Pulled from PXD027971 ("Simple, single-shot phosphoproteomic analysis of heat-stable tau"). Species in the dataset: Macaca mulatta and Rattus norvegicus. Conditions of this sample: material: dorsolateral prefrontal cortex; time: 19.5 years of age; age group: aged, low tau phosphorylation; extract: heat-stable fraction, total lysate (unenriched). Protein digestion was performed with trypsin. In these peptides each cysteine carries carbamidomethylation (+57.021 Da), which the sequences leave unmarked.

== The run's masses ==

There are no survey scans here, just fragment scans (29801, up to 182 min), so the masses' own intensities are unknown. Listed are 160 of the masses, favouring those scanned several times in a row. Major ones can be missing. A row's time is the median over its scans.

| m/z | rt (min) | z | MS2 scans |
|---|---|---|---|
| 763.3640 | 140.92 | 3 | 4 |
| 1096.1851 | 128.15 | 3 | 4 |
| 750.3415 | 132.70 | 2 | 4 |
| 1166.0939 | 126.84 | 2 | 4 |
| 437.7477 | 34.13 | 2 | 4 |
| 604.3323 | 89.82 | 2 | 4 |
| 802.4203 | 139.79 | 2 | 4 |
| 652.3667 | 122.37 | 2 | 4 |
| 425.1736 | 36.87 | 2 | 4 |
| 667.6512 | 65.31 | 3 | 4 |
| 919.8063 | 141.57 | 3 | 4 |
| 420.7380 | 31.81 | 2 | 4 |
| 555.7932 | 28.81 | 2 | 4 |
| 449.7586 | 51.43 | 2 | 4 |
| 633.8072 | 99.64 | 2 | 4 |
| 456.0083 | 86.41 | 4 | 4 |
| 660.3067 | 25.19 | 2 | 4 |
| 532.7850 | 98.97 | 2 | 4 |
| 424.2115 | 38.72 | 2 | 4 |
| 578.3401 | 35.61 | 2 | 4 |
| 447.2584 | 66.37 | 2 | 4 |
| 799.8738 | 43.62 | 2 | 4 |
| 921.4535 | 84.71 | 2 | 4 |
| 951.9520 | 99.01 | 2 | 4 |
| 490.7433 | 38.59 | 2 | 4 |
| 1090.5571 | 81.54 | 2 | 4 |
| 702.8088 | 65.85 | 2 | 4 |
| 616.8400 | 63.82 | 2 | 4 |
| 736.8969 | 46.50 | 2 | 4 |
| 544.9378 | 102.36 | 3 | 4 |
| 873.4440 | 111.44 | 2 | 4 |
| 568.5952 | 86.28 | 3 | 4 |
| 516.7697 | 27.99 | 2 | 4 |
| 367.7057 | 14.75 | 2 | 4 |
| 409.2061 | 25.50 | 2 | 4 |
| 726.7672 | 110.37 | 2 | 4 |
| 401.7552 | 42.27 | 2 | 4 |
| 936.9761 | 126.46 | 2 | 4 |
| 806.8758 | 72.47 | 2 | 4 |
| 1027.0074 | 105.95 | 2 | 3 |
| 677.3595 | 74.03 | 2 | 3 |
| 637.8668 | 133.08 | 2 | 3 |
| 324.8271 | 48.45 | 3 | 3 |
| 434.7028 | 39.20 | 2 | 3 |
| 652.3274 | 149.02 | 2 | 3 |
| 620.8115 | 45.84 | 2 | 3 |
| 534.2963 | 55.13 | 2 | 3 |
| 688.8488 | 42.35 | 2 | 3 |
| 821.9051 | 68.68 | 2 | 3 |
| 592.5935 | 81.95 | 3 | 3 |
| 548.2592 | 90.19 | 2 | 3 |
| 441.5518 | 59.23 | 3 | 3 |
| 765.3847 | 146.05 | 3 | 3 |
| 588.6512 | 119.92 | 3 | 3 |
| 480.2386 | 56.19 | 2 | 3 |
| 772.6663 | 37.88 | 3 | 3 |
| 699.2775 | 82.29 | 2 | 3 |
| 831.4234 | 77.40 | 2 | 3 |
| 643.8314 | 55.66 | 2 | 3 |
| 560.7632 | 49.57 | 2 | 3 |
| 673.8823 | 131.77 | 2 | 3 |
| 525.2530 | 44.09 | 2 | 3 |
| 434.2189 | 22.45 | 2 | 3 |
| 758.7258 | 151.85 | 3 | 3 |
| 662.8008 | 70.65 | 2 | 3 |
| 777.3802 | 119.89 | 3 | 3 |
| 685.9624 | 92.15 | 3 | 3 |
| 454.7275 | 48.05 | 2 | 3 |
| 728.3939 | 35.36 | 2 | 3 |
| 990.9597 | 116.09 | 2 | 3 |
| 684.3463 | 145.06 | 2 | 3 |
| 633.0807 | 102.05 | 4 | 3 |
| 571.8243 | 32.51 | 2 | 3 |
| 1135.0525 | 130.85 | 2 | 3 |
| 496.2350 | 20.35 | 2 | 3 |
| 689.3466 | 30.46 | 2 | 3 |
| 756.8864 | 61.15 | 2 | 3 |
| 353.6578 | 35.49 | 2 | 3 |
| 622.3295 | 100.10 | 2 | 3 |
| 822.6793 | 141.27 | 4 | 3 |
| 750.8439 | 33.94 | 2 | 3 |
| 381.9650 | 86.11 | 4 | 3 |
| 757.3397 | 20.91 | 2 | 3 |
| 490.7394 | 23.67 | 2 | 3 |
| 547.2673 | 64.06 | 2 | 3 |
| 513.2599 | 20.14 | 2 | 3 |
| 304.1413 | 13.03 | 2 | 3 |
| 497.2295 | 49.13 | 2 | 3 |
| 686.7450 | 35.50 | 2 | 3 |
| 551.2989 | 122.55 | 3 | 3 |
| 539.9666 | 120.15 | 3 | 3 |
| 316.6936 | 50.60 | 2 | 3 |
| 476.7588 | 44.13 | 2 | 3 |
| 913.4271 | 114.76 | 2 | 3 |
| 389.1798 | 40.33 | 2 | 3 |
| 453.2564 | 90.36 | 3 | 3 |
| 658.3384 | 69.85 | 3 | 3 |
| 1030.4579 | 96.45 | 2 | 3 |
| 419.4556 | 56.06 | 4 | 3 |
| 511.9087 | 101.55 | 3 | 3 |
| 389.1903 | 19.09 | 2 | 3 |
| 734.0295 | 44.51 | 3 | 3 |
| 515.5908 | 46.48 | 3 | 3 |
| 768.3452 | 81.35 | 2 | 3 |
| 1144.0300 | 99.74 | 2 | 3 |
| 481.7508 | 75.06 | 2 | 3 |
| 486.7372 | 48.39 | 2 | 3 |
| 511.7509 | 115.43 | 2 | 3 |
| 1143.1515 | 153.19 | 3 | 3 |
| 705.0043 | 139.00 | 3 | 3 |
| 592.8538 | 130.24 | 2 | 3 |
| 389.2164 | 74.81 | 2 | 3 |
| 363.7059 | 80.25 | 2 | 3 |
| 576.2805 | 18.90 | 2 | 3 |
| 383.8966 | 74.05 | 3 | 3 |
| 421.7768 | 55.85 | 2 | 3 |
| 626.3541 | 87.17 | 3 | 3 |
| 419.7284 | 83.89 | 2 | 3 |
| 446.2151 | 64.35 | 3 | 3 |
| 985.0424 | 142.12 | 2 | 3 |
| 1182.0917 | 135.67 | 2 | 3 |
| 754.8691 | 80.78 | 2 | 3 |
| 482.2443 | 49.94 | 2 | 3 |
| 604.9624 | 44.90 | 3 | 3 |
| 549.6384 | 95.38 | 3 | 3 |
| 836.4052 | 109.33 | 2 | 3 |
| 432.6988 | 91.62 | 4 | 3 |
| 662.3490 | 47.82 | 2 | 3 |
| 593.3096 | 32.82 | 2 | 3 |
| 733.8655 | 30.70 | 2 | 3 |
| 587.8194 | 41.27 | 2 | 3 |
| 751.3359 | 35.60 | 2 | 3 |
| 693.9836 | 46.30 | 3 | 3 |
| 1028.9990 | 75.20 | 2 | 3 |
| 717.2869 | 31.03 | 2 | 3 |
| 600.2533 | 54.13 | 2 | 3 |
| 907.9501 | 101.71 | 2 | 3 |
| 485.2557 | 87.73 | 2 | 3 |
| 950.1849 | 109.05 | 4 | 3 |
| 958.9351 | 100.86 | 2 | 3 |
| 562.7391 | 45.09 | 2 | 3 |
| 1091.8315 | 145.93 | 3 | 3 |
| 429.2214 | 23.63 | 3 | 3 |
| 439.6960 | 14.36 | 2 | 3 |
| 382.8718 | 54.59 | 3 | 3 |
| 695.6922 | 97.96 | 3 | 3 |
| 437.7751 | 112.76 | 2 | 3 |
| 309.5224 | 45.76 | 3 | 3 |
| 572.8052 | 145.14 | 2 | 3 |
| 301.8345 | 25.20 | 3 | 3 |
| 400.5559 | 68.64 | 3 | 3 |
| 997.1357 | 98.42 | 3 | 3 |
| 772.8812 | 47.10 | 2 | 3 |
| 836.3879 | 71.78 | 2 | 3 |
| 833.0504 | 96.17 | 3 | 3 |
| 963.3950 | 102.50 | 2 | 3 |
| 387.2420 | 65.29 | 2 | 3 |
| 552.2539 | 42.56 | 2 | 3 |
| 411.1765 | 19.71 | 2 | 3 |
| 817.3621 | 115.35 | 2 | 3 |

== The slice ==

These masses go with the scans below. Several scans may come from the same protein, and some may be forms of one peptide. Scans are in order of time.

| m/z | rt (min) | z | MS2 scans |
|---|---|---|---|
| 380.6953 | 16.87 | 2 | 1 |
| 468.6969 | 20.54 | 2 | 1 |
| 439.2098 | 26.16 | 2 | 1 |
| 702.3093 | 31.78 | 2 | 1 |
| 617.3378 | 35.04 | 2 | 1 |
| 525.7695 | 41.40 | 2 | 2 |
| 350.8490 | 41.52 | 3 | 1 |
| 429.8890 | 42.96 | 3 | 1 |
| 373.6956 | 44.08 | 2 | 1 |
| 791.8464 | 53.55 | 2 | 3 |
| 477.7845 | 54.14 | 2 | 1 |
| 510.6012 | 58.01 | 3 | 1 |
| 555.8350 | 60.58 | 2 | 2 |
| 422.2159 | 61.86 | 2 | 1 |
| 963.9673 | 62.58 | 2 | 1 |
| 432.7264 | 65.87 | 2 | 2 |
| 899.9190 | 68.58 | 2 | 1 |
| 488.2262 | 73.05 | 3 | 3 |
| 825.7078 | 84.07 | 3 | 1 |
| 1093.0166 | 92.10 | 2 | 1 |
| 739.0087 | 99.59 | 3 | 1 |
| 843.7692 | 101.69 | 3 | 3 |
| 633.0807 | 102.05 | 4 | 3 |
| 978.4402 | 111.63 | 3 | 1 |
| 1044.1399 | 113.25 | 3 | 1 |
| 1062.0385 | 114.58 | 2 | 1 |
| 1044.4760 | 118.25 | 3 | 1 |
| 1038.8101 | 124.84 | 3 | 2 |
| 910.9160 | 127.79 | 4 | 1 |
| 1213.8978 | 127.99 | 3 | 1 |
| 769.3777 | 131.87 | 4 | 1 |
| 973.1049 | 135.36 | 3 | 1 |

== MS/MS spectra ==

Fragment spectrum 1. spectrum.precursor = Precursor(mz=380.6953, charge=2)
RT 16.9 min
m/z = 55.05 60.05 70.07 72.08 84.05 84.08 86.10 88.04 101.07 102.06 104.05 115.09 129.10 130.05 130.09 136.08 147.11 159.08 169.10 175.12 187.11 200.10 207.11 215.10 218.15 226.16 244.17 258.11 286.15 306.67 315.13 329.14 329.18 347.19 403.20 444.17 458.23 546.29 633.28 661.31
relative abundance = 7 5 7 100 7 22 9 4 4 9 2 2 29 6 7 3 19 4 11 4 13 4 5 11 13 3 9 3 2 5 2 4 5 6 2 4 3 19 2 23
Peak assignments:
72.08	imm. V
84.05	imm. E-H2O
84.08	imm. K-NH3
88.04	imm. D
101.07	imm. Q
102.06	imm. E
129.10	y(1)-H2O
130.09	y(1)-NH3
147.11	y(1)
187.11	a(2)
200.10	int. AQ
215.10	b(2)
218.15	y(2)
258.11	int. QE
315.13	int. DAQ
329.14	int. AQE
329.18	y(3)-H2O
347.19	y(3)
444.17	int. DAQE
458.23	y(4)-NH3
546.29	y(5)
661.31	y(6)
Candidates: {"VDAQEAK": "firm, 99%"}

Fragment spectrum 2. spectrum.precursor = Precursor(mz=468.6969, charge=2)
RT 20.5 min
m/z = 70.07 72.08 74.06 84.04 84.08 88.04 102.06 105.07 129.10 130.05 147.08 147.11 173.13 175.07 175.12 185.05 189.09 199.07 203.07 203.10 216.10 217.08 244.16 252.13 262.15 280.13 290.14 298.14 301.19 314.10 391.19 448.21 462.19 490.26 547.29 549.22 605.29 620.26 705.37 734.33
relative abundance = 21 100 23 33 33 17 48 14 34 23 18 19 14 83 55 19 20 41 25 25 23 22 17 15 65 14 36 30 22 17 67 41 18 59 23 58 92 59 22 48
Peak assignments:
72.08	imm. V
84.04	imm. E-H2O
88.04	a(1)
102.06	imm. E
175.07	a(2)
175.12	y(1)
185.05	b(2)-H2O
189.09	int. SE-CO
199.07	int. SE-H2O
203.07	b(2)
217.08	int. SE
314.10	b(3)-H2O
391.19	y(3)
490.26	y(4)
605.29	y(5)
734.33	y(6)
Candidates: {"DSEDVSER": "firm, 99%"}

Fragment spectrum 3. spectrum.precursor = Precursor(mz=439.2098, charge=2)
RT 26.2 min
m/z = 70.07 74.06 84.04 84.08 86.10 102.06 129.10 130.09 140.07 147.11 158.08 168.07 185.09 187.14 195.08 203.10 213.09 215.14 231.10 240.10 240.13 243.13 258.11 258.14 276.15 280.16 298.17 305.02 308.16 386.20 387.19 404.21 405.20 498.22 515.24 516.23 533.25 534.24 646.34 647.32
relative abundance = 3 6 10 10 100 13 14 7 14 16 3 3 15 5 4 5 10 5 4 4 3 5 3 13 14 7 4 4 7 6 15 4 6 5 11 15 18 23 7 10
Peak assignments:
74.06	imm. T
84.04	imm. E-H2O
84.08	imm. K-NH3
86.10	imm. L/I
102.06	a(1)
129.10	y(1)-H2O
130.09	y(1)-NH3
147.11	y(1)
187.14	int. TI-CO
203.10	a(2)
213.09	b(2)-H2O
215.14	int. TI
231.10	b(2)
243.13	int. IE
258.14	y(2)-H2O
276.15	y(2)
387.19	y(3)-H2O
405.20	y(3)
516.23	y(4)-H2O
534.24	y(4)
647.32	y(5)
Candidates: {"ETIEQ(deam)EK": "good, 85%"}

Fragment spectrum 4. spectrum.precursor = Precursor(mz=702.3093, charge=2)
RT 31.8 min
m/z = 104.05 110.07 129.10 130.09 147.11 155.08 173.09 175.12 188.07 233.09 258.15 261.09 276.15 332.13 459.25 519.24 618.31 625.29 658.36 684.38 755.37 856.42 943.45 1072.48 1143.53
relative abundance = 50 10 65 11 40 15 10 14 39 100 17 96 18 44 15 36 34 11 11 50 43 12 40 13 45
Peak assignments:
104.05	imm. M
110.07	imm. H
129.10	y(1)-H2O
130.09	y(1)-NH3
147.11	y(1)
233.09	a(2)
258.15	y(2)-H2O
261.09	b(2)
276.15	y(2)
332.13	b(3)
519.24	y(4)
618.31	y(5)
755.37	y(6)
856.42	y(7)
943.45	y(8)
1072.48	y(9)
1143.53	y(10)
Candidates: {"MEAESTHVNEEK": "firm, 99%"}

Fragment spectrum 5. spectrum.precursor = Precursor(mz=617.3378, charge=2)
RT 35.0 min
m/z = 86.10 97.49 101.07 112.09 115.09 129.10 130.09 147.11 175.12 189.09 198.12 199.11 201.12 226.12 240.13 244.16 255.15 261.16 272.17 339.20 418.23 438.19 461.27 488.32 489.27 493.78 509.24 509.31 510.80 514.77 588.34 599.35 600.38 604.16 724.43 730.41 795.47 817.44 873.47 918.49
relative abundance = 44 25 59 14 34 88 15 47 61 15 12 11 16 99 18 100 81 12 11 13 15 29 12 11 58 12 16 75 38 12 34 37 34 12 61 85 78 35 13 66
Peak assignments: none made
Candidates: unknown

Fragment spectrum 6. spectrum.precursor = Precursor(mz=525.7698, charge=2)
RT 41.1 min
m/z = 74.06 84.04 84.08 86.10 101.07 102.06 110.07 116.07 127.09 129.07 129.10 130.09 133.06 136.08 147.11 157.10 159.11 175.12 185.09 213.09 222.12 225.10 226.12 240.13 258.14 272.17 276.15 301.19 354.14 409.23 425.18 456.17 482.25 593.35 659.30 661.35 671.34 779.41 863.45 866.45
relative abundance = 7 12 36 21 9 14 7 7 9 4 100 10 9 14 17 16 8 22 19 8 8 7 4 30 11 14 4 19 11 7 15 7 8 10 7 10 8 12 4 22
Peak assignments:
84.04	imm. E-H2O
86.10	imm. L/I
102.06	imm. E
110.07	imm. H
157.10	a(2)
175.12	y(1)
185.09	b(2)
272.17	y(2)
409.23	y(3)
482.25	y(9)²⁺
593.35	y(5)
779.41	y(7)
866.45	y(8)
Candidates: {"SPSGEALHPR": "firm, 99%"}

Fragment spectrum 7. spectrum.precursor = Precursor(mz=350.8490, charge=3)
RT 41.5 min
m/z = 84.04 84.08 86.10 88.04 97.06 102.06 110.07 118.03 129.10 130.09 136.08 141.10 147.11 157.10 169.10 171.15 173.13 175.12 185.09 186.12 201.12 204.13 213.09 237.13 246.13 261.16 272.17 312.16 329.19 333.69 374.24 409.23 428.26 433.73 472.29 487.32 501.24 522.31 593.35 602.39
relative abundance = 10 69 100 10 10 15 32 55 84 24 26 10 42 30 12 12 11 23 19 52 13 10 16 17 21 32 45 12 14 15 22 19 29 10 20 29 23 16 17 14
The same neutral mass as scan 6, at another charge and at about the same time. Recurring here: that scan's b(2), y(1), y(2), y(3) and y(5).
Peak assignments:
84.04	imm. E-H2O
86.10	imm. L/I
102.06	imm. E
110.07	imm. H
157.10	a(2)
175.12	y(1)
185.09	b(2)
272.17	y(2)
409.23	y(3)
433.73	y(8)²⁺
522.31	y(4)
593.35	y(5)
Candidates: {"SPSGEALHPR": "firm, 99%"}

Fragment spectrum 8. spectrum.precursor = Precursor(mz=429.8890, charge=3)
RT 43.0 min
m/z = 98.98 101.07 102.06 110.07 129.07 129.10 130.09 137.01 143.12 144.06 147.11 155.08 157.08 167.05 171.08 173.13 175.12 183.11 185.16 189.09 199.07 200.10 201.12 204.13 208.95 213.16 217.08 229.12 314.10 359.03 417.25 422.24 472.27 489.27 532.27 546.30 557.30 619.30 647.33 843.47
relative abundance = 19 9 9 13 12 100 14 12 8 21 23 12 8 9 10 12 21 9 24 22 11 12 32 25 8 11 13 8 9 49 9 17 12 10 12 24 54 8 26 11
Peak assignments:
102.06	imm. E
175.12	y(1)
189.09	a(2)
199.07	b(2)-H2O
217.08	b(2)
314.10	b(3)-H2O
422.24	y(8)²⁺
557.30	y(5)
843.47	y(8)
Candidates: {"DTDISAKPEGVR": "good, 90%"}

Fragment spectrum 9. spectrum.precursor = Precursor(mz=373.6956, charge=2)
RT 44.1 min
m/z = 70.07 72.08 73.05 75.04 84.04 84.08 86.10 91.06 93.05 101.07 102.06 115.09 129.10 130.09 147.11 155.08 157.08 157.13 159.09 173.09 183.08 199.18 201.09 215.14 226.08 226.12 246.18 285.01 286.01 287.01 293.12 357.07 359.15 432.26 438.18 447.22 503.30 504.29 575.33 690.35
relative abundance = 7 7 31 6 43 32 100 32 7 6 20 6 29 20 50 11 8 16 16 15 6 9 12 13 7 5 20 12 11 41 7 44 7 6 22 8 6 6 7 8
Peak assignments: none made
Candidates: unknown

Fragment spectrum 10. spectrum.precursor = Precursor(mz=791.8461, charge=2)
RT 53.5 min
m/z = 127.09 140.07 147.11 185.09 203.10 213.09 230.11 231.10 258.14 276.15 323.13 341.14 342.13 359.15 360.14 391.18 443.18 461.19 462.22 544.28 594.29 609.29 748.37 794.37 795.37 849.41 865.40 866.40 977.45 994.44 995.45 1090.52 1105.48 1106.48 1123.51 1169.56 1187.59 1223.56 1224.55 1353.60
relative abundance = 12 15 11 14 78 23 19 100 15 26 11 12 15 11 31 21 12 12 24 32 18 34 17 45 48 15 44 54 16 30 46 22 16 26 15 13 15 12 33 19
Peak assignments:
147.11	y(1)
203.10	a(2)
213.09	b(2)-H2O
230.11	int. TQ
231.10	b(2)
258.14	y(2)-H2O
276.15	y(2)
341.14	int. ETQ-H2O
342.13	b(3)-H2O
359.15	int. ETQ
360.14	b(3)
391.18	y(3)
443.18	b(4)-H2O
461.19	b(4)
462.22	y(4)
609.29	y(5)
794.37	y(7)
865.40	y(8)
994.44	y(9)
1105.48	y(10)-NH3
1223.56	y(11)
Candidates: {"TEETQEAGQFADEK": "firm, 99%"}

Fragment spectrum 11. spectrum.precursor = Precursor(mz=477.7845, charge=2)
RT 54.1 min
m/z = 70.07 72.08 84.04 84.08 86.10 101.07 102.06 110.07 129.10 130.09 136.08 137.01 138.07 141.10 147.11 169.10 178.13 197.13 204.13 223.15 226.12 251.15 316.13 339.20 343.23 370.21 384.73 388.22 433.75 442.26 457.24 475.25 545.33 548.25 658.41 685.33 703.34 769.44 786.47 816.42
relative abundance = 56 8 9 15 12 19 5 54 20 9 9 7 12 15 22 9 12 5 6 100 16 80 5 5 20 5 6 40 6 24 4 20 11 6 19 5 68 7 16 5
Peak assignments:
70.07	imm. P
72.08	imm. V
84.04	imm. Q-NH3
84.08	imm. K-NH3
86.10	imm. L/I
101.07	imm. Q
129.10	y(1)-H2O
130.09	y(1)-NH3
141.10	a(2)
147.11	y(1)
169.10	b(2)
339.20	int. PQI
343.23	y(3)
384.73	y(7)-H2O²⁺
433.75	y(8)-NH3²⁺
442.26	y(8)²⁺
545.33	y(5)
658.41	y(6)
769.44	y(7)-NH3
786.47	y(7)
Candidates: {"APQITTPVK": "firm, 99%"}
Probably co-isolated: HLPMSPSGK (2+, m/z 477.25): y(2) 204.13, b(2) 251.15, y(4) 388.22, y(5) 475.25, y(7) 703.34, y(8) 816.42

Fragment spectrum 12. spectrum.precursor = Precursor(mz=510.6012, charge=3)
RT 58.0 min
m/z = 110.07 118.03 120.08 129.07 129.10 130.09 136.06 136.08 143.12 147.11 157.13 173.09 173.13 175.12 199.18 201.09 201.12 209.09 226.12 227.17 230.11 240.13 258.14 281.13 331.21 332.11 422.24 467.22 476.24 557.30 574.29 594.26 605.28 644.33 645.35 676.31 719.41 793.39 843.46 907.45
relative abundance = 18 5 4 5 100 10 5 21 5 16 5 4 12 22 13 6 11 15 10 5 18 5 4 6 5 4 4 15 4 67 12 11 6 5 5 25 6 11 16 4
Against scan 8, this peptide measures about 242.14 Da heavier. The peaks in common include that scan's y(1), y(5), y(8) and y(8)²⁺.
Peak assignments:
175.12	y(1)
226.12	b(2)-NH3
230.11	b(4)²⁺
331.21	y(3)
332.11	int. DTD
422.24	y(8)²⁺
557.30	y(5)
644.33	y(12)²⁺
843.46	y(8)
Candidates: {"NKDTDISAKPEGVR": "good, 90%"}

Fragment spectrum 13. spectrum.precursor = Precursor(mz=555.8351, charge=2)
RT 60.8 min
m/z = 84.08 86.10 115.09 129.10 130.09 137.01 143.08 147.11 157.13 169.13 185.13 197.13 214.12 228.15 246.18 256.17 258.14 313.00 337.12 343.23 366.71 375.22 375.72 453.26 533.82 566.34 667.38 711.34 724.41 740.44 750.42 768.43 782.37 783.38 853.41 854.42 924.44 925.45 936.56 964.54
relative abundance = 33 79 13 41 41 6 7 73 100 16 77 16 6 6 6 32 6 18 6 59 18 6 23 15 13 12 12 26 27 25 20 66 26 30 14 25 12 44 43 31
Peak assignments:
84.08	imm. K-NH3
86.10	imm. L/I
129.10	y(1)-H2O
130.09	y(1)-NH3
147.11	y(1)
169.13	int. PV-CO
197.13	int. PV
228.15	b(2)
246.18	y(2)
343.23	y(3)
375.72	b(7)-H2O²⁺
453.26	b(4)
566.34	b(5)
667.38	b(6)
740.44	a(7)
750.42	b(7)-H2O
768.43	b(7)
936.56	y(9)-H2O
Candidates: {"RAPQITTPVK": "firm, 99%"}

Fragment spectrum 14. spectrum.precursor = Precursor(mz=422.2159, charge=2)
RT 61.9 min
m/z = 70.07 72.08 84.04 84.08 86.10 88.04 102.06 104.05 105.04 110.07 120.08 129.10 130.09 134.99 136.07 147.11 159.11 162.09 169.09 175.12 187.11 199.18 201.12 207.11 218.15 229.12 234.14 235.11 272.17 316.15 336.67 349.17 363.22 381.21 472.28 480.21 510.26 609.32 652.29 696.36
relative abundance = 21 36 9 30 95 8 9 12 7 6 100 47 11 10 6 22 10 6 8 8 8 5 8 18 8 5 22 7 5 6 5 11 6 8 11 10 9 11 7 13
Peak assignments:
72.08	imm. V
84.04	imm. E-H2O
84.08	imm. K-NH3
102.06	imm. E
120.08	imm. F
129.10	y(1)-H2O
130.09	y(1)-NH3
136.07	imm. Y
147.11	y(1)
201.12	y(2)-NH3
207.11	a(2)
218.15	y(2)
235.11	b(2)
316.15	int. SVE
381.21	y(3)
510.26	y(4)
609.32	y(5)
696.36	y(6)
Candidates: {"FSVEYAK": "firm, 99%"}

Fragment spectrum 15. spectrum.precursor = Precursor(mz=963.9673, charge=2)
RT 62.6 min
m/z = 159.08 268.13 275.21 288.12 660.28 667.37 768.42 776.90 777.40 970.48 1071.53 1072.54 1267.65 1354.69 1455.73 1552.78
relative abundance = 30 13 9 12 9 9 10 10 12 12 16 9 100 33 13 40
Peak assignments:
159.08	b(2)
275.21	y(2)
288.12	b(3)
660.28	b(7)
667.37	y(6)
768.42	y(7)
776.90	y(15)²⁺
777.40	y(15)²⁺ iso1
970.48	y(9)
1071.53	y(10)
1267.65	y(12)
1354.69	y(13)
1455.73	y(14)
1552.78	y(15)
Candidates: {"SAESPTSPVTSDTGSTFKK": "firm, 99%"}

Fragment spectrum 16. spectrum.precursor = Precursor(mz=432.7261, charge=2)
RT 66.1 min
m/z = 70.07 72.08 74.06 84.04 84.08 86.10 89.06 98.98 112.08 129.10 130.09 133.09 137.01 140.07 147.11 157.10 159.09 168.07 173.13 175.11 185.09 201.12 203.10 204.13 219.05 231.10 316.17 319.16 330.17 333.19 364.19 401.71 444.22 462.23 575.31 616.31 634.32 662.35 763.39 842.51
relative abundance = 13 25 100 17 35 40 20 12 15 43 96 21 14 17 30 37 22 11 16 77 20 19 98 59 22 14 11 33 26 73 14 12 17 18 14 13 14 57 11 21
Peak assignments:
74.06	a(1)
84.04	imm. E-H2O
84.08	imm. K-NH3
86.10	imm. L/I
129.10	y(1)-H2O
130.09	y(1)-NH3
147.11	y(1)
159.09	imm. W
173.13	int. SL-CO
175.11	a(2)
185.09	b(2)-H2O
201.12	int. SL
203.10	b(2)
316.17	y(2)-NH3
330.17	int. SLE
333.19	y(2)
444.22	y(3)-H2O
462.23	y(3)
575.31	y(4)
662.35	y(5)
763.39	y(6)
Candidates: {"TTSLEWK": "firm, 99%"}

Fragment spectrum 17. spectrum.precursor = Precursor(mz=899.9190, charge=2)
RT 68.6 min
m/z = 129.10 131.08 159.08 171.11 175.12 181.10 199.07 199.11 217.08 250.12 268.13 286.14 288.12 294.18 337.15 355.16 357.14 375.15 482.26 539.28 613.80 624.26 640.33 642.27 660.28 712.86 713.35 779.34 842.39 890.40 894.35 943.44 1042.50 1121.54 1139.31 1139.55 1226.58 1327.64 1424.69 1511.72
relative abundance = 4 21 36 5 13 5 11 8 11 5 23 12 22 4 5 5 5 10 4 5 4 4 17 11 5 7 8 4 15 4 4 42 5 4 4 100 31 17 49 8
Relative to scan 15, the neutral mass is about 128.10 Da lighter. Recurring here: that scan's b(2), b(3) and b(7). Moved by the same mass: that scan's y(6) to 539.28 (y(5) here), y(7) to 640.33 (y(6) here), y(9) to 842.39 (y(8) here), y(10) to 943.44 (y(9) here), y(12) to 1139.55 (y(11) here).
Peak assignments:
129.10	y(1)-H2O
131.08	a(2)
159.08	b(2)
171.11	int. PT-CO
181.10	int. PT-H2O
199.07	int. ES-H2O
199.11	int. PT
217.08	int. ES
268.13	int. SPT-H2O
286.14	int. SPT
288.12	b(3)
294.18	y(2)
357.14	b(4)-H2O
375.15	b(4)
482.26	y(4)
539.28	y(5)
613.80	y(12)²⁺
640.33	y(6)
642.27	b(7)-H2O
660.28	b(7)
842.39	y(8)
943.44	y(9)
1042.50	y(10)
1121.54	y(11)-H2O
1139.55	y(11)
1226.58	y(12)
1327.64	y(13)
1424.69	y(14)
1511.72	y(15)
Candidates: {"SAESPTSPVTSDTGSTFK": "firm, 99%"}

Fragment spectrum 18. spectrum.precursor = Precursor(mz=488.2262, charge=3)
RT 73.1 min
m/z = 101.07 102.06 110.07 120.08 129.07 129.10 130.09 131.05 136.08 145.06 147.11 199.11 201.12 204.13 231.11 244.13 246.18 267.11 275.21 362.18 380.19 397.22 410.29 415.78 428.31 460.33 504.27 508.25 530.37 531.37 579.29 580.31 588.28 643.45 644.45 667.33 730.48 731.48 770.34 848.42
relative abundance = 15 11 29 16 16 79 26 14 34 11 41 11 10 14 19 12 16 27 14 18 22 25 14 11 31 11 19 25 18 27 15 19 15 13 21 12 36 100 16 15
Peak assignments: none made
Candidates: none found

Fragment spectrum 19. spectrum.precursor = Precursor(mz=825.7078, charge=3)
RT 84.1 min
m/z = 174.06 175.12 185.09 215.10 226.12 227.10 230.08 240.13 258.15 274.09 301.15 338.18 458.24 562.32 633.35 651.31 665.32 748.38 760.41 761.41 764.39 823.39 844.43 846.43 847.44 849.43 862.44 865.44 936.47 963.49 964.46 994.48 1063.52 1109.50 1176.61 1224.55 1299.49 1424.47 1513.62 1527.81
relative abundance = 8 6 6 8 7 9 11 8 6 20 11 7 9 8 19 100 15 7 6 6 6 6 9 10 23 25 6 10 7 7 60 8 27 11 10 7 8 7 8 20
Peak assignments:
230.08	b(3)
562.32	y(6)
633.35	y(7)
748.38	y(8)
849.43	y(9)
964.46	y(10)
1063.52	y(11)
1176.61	y(12)
1299.49	b(13)
Candidates: {"GGDVDDPENQNSALVDTDASGGLTK": "good, 90%"}

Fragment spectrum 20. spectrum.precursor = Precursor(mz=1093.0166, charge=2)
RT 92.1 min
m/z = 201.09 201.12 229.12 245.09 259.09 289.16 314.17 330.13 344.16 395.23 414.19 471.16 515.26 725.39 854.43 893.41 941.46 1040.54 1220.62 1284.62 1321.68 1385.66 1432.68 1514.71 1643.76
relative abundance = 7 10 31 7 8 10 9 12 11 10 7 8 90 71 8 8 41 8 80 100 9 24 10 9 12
Peak assignments:
201.09	int. AE
201.12	a(2)
229.12	b(2)
245.09	int. PM(ox)
259.09	int. EE
289.16	y(2)
314.17	int. IAE
330.13	int. AEE
344.16	int. PM(ox)V
395.23	b(4)-H2O
515.26	y(4)
725.39	y(6)
854.43	y(7)
941.46	y(8)
1040.54	y(9)
1220.62	y(11)-CH4SO
1284.62	y(11)
1321.68	y(12)-CH4SO
1385.66	y(12)
1514.71	y(13)
1643.76	y(14)
Candidates: {"EVIAEEETPM(ox)VSEPLPENR": "firm, 99%"}

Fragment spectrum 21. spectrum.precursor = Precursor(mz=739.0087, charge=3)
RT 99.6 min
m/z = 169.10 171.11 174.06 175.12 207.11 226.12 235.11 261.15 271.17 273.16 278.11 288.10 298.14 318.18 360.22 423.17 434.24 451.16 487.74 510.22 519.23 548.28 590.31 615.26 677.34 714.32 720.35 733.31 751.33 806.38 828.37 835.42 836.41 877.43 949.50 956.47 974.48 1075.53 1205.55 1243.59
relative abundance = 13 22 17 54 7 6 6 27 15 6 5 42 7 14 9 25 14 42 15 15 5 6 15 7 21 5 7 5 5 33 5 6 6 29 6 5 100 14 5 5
Peak assignments:
169.10	int. PA
171.11	b(2)
207.11	int. FS-CO
235.11	int. FS
261.15	y(2)
298.14	int. PAE
318.18	b(3)
360.22	y(3)
487.74	y(9)²⁺
590.31	y(5)
615.26	int. PAESTE
677.34	y(6)
733.31	b(8)-H2O
751.33	b(8)
806.38	y(7)
877.43	y(8)
956.47	y(9)-H2O
974.48	y(9)
1075.53	y(10)
Candidates: {"GLFSSDSGIEM(ox)TPAESTEVNK": "firm, 99%"}

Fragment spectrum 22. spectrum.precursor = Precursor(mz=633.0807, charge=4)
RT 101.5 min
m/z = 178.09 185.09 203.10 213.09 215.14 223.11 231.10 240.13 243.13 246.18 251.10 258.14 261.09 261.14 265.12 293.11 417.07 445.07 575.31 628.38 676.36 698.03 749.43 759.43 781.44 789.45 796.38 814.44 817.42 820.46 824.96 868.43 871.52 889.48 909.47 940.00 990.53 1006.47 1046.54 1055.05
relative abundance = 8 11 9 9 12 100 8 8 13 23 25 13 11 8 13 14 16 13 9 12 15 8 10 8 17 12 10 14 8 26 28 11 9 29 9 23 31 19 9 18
Peak assignments:
240.13	b(3)-H2O
246.18	y(2)
258.14	b(3)
628.38	y(5)
781.44	y(14)²⁺
814.44	y(7)
824.96	y(15)²⁺
889.48	y(16)²⁺
940.00	y(17)²⁺
990.53	y(18)²⁺
1046.54	y(19)-NH3²⁺
1055.05	y(19)²⁺
Candidates: {"GLSYETTESPRPVGQLADRPEVK": "good, 90%"}

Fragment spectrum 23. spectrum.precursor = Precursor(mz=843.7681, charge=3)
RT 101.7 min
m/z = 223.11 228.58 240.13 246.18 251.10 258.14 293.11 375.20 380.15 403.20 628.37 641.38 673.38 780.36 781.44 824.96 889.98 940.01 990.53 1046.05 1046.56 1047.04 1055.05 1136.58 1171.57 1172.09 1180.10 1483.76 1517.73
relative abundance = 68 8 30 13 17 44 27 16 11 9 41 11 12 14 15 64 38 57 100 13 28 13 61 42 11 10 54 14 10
The same neutral mass as scan 22, in a different charge state and at about the same time. The peaks in common include that scan's b(3), y(2), y(5), y(14)²⁺, y(15)²⁺, y(17)²⁺, y(18)²⁺ and y(19)²⁺.
Peak assignments:
223.11	int. SY-CO
240.13	b(3)-H2O
246.18	y(2)
251.10	int. SY
258.14	b(3)
293.11	int. YE
380.15	int. SYE
403.20	b(4)-H2O
628.37	y(5)
781.44	y(14)²⁺
824.96	y(15)²⁺
940.01	y(17)²⁺
990.53	y(18)²⁺
1046.05	y(19)-H2O²⁺
1046.56	y(19)-H2O²⁺ iso1
1055.05	y(19)²⁺
1136.58	y(20)²⁺
1171.57	y(21)-NH3²⁺
1180.10	y(21)²⁺
Candidates: {"GLSYETTESPRPVGQLADRPEVK": "good, 90%"}

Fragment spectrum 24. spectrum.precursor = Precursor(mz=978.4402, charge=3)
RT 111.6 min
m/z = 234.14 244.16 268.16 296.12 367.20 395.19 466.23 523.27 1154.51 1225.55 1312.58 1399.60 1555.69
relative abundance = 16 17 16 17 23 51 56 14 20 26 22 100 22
Peak assignments:
234.14	y(2)
268.16	int. PVA
296.12	b(3)-NH3
395.19	b(4)-NH3
466.23	b(5)-NH3
523.27	y(5)
1154.51	y(10)
1225.55	y(11)
1312.58	y(12)
1399.60	y(13)
1555.69	y(15)
Candidates: {"QSPVAMETASTGM(ox)AGVSSAMDHTFSTTSK": "tentative, 45%", "QSPVAM(ox)ETASTGMAGVSSAMDHTFSTTSK": "tentative, 45%"}
These differ only in where the modification sits.

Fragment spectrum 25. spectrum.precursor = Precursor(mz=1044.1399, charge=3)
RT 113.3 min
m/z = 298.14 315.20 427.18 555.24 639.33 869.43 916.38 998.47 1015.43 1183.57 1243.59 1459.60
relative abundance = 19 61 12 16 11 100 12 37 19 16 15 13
Peak assignments:
298.14	int. PAE
315.20	y(3)
427.18	int. PAEE
555.24	int. PQEAE
639.33	int. PAEELV
869.43	y(8)
916.38	b(9)-H2O
998.47	y(9)
1015.43	b(10)-H2O
1183.57	y(11)
1459.60	b(14)
Candidates: {"MEVEETAGSVPAEELVEM(ox)NAEPQEAEPAK": "tentative, 55%"}

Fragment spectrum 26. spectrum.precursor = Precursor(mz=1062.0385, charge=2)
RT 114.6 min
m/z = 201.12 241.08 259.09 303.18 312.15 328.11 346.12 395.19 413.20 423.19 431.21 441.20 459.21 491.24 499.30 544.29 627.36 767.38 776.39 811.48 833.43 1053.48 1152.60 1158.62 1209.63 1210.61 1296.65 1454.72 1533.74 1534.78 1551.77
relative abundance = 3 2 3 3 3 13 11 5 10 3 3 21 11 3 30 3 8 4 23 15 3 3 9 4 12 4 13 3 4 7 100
Peak assignments:
201.12	int. SL
241.08	b(2)-H2O
259.09	b(2)
303.18	y(2)
328.11	b(3)-H2O
346.12	b(3)
441.20	b(4)-H2O
459.21	b(4)
499.30	y(4)
627.36	y(5)
767.38	y(15)-H2O²⁺
776.39	y(15)²⁺
811.48	y(7)
1152.60	y(10)
1209.63	y(11)
1296.65	y(12)
1454.72	y(14)
1534.78	y(15)-NH3
1551.77	y(15)
Candidates: {"EESLLPGTSGPEDALQPVQR": "firm, 99%"}

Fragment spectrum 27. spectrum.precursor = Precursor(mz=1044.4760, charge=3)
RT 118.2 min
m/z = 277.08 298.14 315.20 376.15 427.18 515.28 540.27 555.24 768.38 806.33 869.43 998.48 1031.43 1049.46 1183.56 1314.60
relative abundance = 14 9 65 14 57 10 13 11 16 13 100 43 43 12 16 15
Peak assignments:
277.08	b(2)
298.14	int. PAE
315.20	y(3)
376.15	b(3)
427.18	int. PAEE
515.28	y(5)
540.27	int. PAEEL
555.24	int. PQEAE
806.33	b(7)
869.43	y(8)
998.48	y(9)
1031.43	b(10)-H2O
1183.56	y(11)
1314.60	y(12)
Candidates: {"M(ox)EVEETAGSVPAEELVEMNAEPQEAEPAK isolated at M+1": "good, 90%"}

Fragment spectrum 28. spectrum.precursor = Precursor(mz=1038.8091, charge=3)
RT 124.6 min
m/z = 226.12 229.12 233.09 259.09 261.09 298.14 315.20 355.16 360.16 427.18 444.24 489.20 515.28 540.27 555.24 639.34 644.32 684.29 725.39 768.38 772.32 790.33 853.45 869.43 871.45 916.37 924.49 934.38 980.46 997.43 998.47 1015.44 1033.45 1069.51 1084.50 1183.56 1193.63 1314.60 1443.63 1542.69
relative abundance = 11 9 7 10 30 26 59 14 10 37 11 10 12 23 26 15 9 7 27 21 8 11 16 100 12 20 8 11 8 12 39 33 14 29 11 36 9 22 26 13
Peak assignments:
226.12	int. PQ
229.12	int. EV
233.09	a(2)
259.09	int. EE
261.09	b(2)
298.14	int. PAE
315.20	y(3)
355.16	int. EPQ
360.16	b(3)
427.18	int. PAEE
444.24	y(4)
489.20	b(4)
515.28	y(5)
540.27	int. PAEEL
555.24	int. PQEAE
639.34	int. PAEELV
644.32	y(6)
772.32	b(7)-H2O
790.33	b(7)
869.43	y(8)
916.37	b(9)-H2O
934.38	b(9)
980.46	y(9)-H2O
998.47	y(9)
1015.44	b(10)-H2O
1033.45	b(10)
1069.51	y(10)
1183.56	y(11)
1314.60	y(12)
1443.63	y(13)
1542.69	y(14)
Candidates: {"MEVEETAGSVPAEELVEMNAEPQEAEPAK": "firm, 99%"}

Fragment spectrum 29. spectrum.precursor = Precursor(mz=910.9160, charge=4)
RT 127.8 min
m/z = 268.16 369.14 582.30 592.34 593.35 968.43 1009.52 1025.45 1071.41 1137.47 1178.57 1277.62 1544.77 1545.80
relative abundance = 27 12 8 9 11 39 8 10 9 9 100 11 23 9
Peak assignments:
268.16	int. APV
369.14	b(3)-NH3
968.43	b(9)
1025.45	b(10)
1178.57	y(10)
1277.62	y(11)
1544.77	y(14)
Candidates: {"QEQAPVEDAGPAGAN(deam)EDDSDVPAVVPLSEYDAVER": "tentative, 45%", "QEQAPVEDAGPAGANEDDSDVPAVVPLSEYDAVER isolated at M+1": "speculative, 10%"}
Either deamidation, or the instrument picked a heavier isotope.

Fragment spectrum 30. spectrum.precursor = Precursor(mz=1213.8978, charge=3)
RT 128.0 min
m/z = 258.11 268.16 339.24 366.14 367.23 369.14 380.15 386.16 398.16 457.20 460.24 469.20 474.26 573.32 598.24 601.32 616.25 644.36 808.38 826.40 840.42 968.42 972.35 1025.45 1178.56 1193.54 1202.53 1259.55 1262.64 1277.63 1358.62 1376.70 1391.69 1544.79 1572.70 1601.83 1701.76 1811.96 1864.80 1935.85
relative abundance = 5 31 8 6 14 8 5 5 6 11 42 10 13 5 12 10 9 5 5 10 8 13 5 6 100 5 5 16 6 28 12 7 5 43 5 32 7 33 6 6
Peak assignments:
258.11	b(2)
268.16	int. APV
367.23	int. VPAV
369.14	b(3)-NH3
386.16	b(3)
457.20	b(4)
474.26	y(4)
968.42	b(9)
1025.45	b(10)
1178.56	y(10)
1193.54	b(12)
1277.63	y(11)
1376.70	y(12)
1544.79	y(14)
Candidates: {"QEQAPVEDAGPAGANEDDSDVPAVVPLSEYDAVER": "good, 90%"}

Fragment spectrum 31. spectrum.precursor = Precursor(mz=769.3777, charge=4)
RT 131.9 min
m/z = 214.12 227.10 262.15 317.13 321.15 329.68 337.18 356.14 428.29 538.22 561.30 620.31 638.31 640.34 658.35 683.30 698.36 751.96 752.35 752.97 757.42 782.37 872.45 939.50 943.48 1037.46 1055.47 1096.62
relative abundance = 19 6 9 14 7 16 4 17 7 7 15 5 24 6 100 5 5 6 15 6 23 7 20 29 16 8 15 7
Peak assignments:
227.10	int. PE
262.15	y(2)
329.68	y(6)²⁺
356.14	int. PEE
561.30	y(5)
640.34	y(6)-H2O
658.35	y(6)
757.42	y(7)
872.45	y(8)
943.48	y(9)
1037.46	b(10)-NH3
Candidates: {"ENGHVTISESPEELGTPGPSLADVPGLESR": "tentative, 60%"}

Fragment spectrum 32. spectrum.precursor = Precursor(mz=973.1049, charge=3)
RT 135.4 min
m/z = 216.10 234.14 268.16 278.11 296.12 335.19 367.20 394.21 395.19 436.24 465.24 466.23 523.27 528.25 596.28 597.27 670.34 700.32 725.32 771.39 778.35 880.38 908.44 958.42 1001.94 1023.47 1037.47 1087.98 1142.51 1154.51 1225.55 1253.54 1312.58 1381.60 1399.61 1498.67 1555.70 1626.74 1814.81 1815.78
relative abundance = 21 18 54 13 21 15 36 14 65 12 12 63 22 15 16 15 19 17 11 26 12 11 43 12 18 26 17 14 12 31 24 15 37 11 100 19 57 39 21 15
Peak assignments:
216.10	b(2)
234.14	y(2)
268.16	int. PVA
296.12	b(3)-NH3
335.19	y(3)
394.21	b(4)-H2O
395.19	b(4)-NH3
436.24	y(4)
465.24	b(5)-H2O
466.23	b(5)-NH3
523.27	y(5)
528.25	int. PVAME
596.28	b(6)-H2O
597.27	b(6)-NH3
670.34	y(6)
700.32	y(13)²⁺
725.32	b(7)-H2O
771.39	y(7)
778.35	y(15)²⁺
908.44	y(8)
958.42	y(19)²⁺
1001.94	y(20)²⁺
1023.47	y(9)
1037.47	y(21)²⁺
1087.98	y(22)²⁺
1142.51	b(12)-H2O
1154.51	y(10)
1225.55	y(11)
1253.54	y(25)²⁺
1312.58	y(12)
1381.60	y(13)-H2O
1399.61	y(13)
1498.67	y(14)
1555.70	y(15)
1626.74	y(16)
1814.81	y(18)
Candidates: {"QSPVAMETASTGMAGVSSAMDHTFSTTSK": "firm, 99%"}

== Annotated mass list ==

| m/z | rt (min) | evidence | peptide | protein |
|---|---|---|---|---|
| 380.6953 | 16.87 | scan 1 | VDAQEAK | A kinase-anchoring proteins AKAP-5 and AKAP-12 calmodulin (CaM)-binding domain-containing protein (G7MQ44) |
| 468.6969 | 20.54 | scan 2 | DSEDVSER | A kinase-anchoring proteins AKAP-5 and AKAP-12 calmodulin (CaM)-binding domain-containing protein (G7MQ44) |
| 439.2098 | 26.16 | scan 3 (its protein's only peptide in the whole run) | ETIEQ(deam)EK | Stx1b (or a close relative) (rests on one peptide) |
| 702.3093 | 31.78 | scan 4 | MEAESTHVNEEK | A kinase-anchoring proteins AKAP-5 and AKAP-12 calmodulin (CaM)-binding domain-containing protein (G7MQ44) |
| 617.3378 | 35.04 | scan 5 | unlabelled | - |
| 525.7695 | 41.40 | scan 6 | SPSGEALHPR | AHSG |
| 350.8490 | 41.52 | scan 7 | SPSGEALHPR | AHSG |
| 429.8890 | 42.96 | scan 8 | DTDISAKPEGVR | RTN1 |
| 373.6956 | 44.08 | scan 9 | unlabelled | - |
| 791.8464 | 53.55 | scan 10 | TEETQEAGQFADEK | A kinase-anchoring proteins AKAP-5 and AKAP-12 calmodulin (CaM)-binding domain-containing protein (G7MQ44) |
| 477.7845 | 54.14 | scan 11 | APQITTPVK | RTN1 |
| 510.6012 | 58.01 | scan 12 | NKDTDISAKPEGVR | RTN1 |
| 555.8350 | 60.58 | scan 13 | RAPQITTPVK | RTN1 |
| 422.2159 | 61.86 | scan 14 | FSVEYAK | AHSG |
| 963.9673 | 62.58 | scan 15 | SAESPTSPVTSDTGSTFKK | A kinase-anchoring proteins AKAP-5 and AKAP-12 calmodulin (CaM)-binding domain-containing protein (G7MQ44) |
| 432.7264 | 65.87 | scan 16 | TTSLEWK | A kinase-anchoring proteins AKAP-5 and AKAP-12 calmodulin (CaM)-binding domain-containing protein (G7MQ44) |
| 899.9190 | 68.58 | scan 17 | SAESPTSPVTSDTGSTFK | A kinase-anchoring proteins AKAP-5 and AKAP-12 calmodulin (CaM)-binding domain-containing protein (G7MQ44) |
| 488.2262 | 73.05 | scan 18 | unlabelled | - |
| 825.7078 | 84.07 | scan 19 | GGDVDDPENQNSALVDTDASGGLTK | A kinase-anchoring proteins AKAP-5 and AKAP-12 calmodulin (CaM)-binding domain-containing protein (G7MQ44) |
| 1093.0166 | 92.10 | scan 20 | EVIAEEETPM(ox)VSEPLPENR | A kinase-anchoring proteins AKAP-5 and AKAP-12 calmodulin (CaM)-binding domain-containing protein (G7MQ44) |
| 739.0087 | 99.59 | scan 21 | GLFSSDSGIEM(ox)TPAESTEVNK | RTN1 |
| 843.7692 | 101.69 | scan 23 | GLSYETTESPRPVGQLADRPEVK | RTN1 |
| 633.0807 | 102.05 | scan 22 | GLSYETTESPRPVGQLADRPEVK | RTN1 |
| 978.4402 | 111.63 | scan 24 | QSPVAMETASTGM(ox)AGVSSAMDHTFSTTSK (site uncertain) | RTN1 |
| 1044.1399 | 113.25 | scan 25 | MEVEETAGSVPAEELVEM(ox)NAEPQEAEPAK (uncertain) | A kinase-anchoring proteins AKAP-5 and AKAP-12 calmodulin (CaM)-binding domain-containing protein (G7MQ44), if the peptide is right |
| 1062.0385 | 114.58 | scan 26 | EESLLPGTSGPEDALQPVQR | A kinase-anchoring proteins AKAP-5 and AKAP-12 calmodulin (CaM)-binding domain-containing protein (G7MQ44) |
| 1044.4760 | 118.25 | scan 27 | M(ox)EVEETAGSVPAEELVEMNAEPQEAEPAK isolated at M+1 | A kinase-anchoring proteins AKAP-5 and AKAP-12 calmodulin (CaM)-binding domain-containing protein (G7MQ44) |
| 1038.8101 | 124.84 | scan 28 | MEVEETAGSVPAEELVEMNAEPQEAEPAK | A kinase-anchoring proteins AKAP-5 and AKAP-12 calmodulin (CaM)-binding domain-containing protein (G7MQ44) |
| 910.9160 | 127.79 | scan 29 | QEQAPVEDAGPAGAN(deam)EDDSDVPAVVPLSEYDAVER (only a guess) | A kinase-anchoring proteins AKAP-5 and AKAP-12 calmodulin (CaM)-binding domain-containing protein (G7MQ44), if the peptide is right |
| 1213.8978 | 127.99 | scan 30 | QEQAPVEDAGPAGANEDDSDVPAVVPLSEYDAVER | A kinase-anchoring proteins AKAP-5 and AKAP-12 calmodulin (CaM)-binding domain-containing protein (G7MQ44) |
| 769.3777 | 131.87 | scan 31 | ENGHVTISESPEELGTPGPSLADVPGLESR (uncertain) | RTN1, if the peptide is right |
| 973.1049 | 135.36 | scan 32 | QSPVAMETASTGMAGVSSAMDHTFSTTSK | RTN1 |

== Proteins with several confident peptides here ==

- Scans 1, 2, 4, 10, 15, 16, 17, 19, 20, 26, 27, 28 and 30: 12 peptides of A kinase-anchoring proteins AKAP-5 and AKAP-12 calmodulin (CaM)-binding domain-containing protein (EGK_15252, G7MQ44). These scans cover residues 57-64, 227-245, 379-407, 769-803, 886-904, 998-1017, 1042-1048, 1207-1220, 1292-1303, 1451-1457 and 1648-1672 of its 1729 residues. Scans 25 and 29 may belong here too.
- Scans 6, 7 and 14: 2 peptides of Alpha-2-HS-glycoprotein (AHSG, F6WRS6). These scans cover residues 114-120 and 317-326 of its 356 residues.
- Scans 8, 11, 12, 13, 21, 22, 23, 24 and 32: 7 peptides of Reticulon (RTN1, I2CY00). These scans cover residues 70-98, 160-180, 224-237, 273-282 and 365-387 of its 776 residues. Scan 31 may belong here too.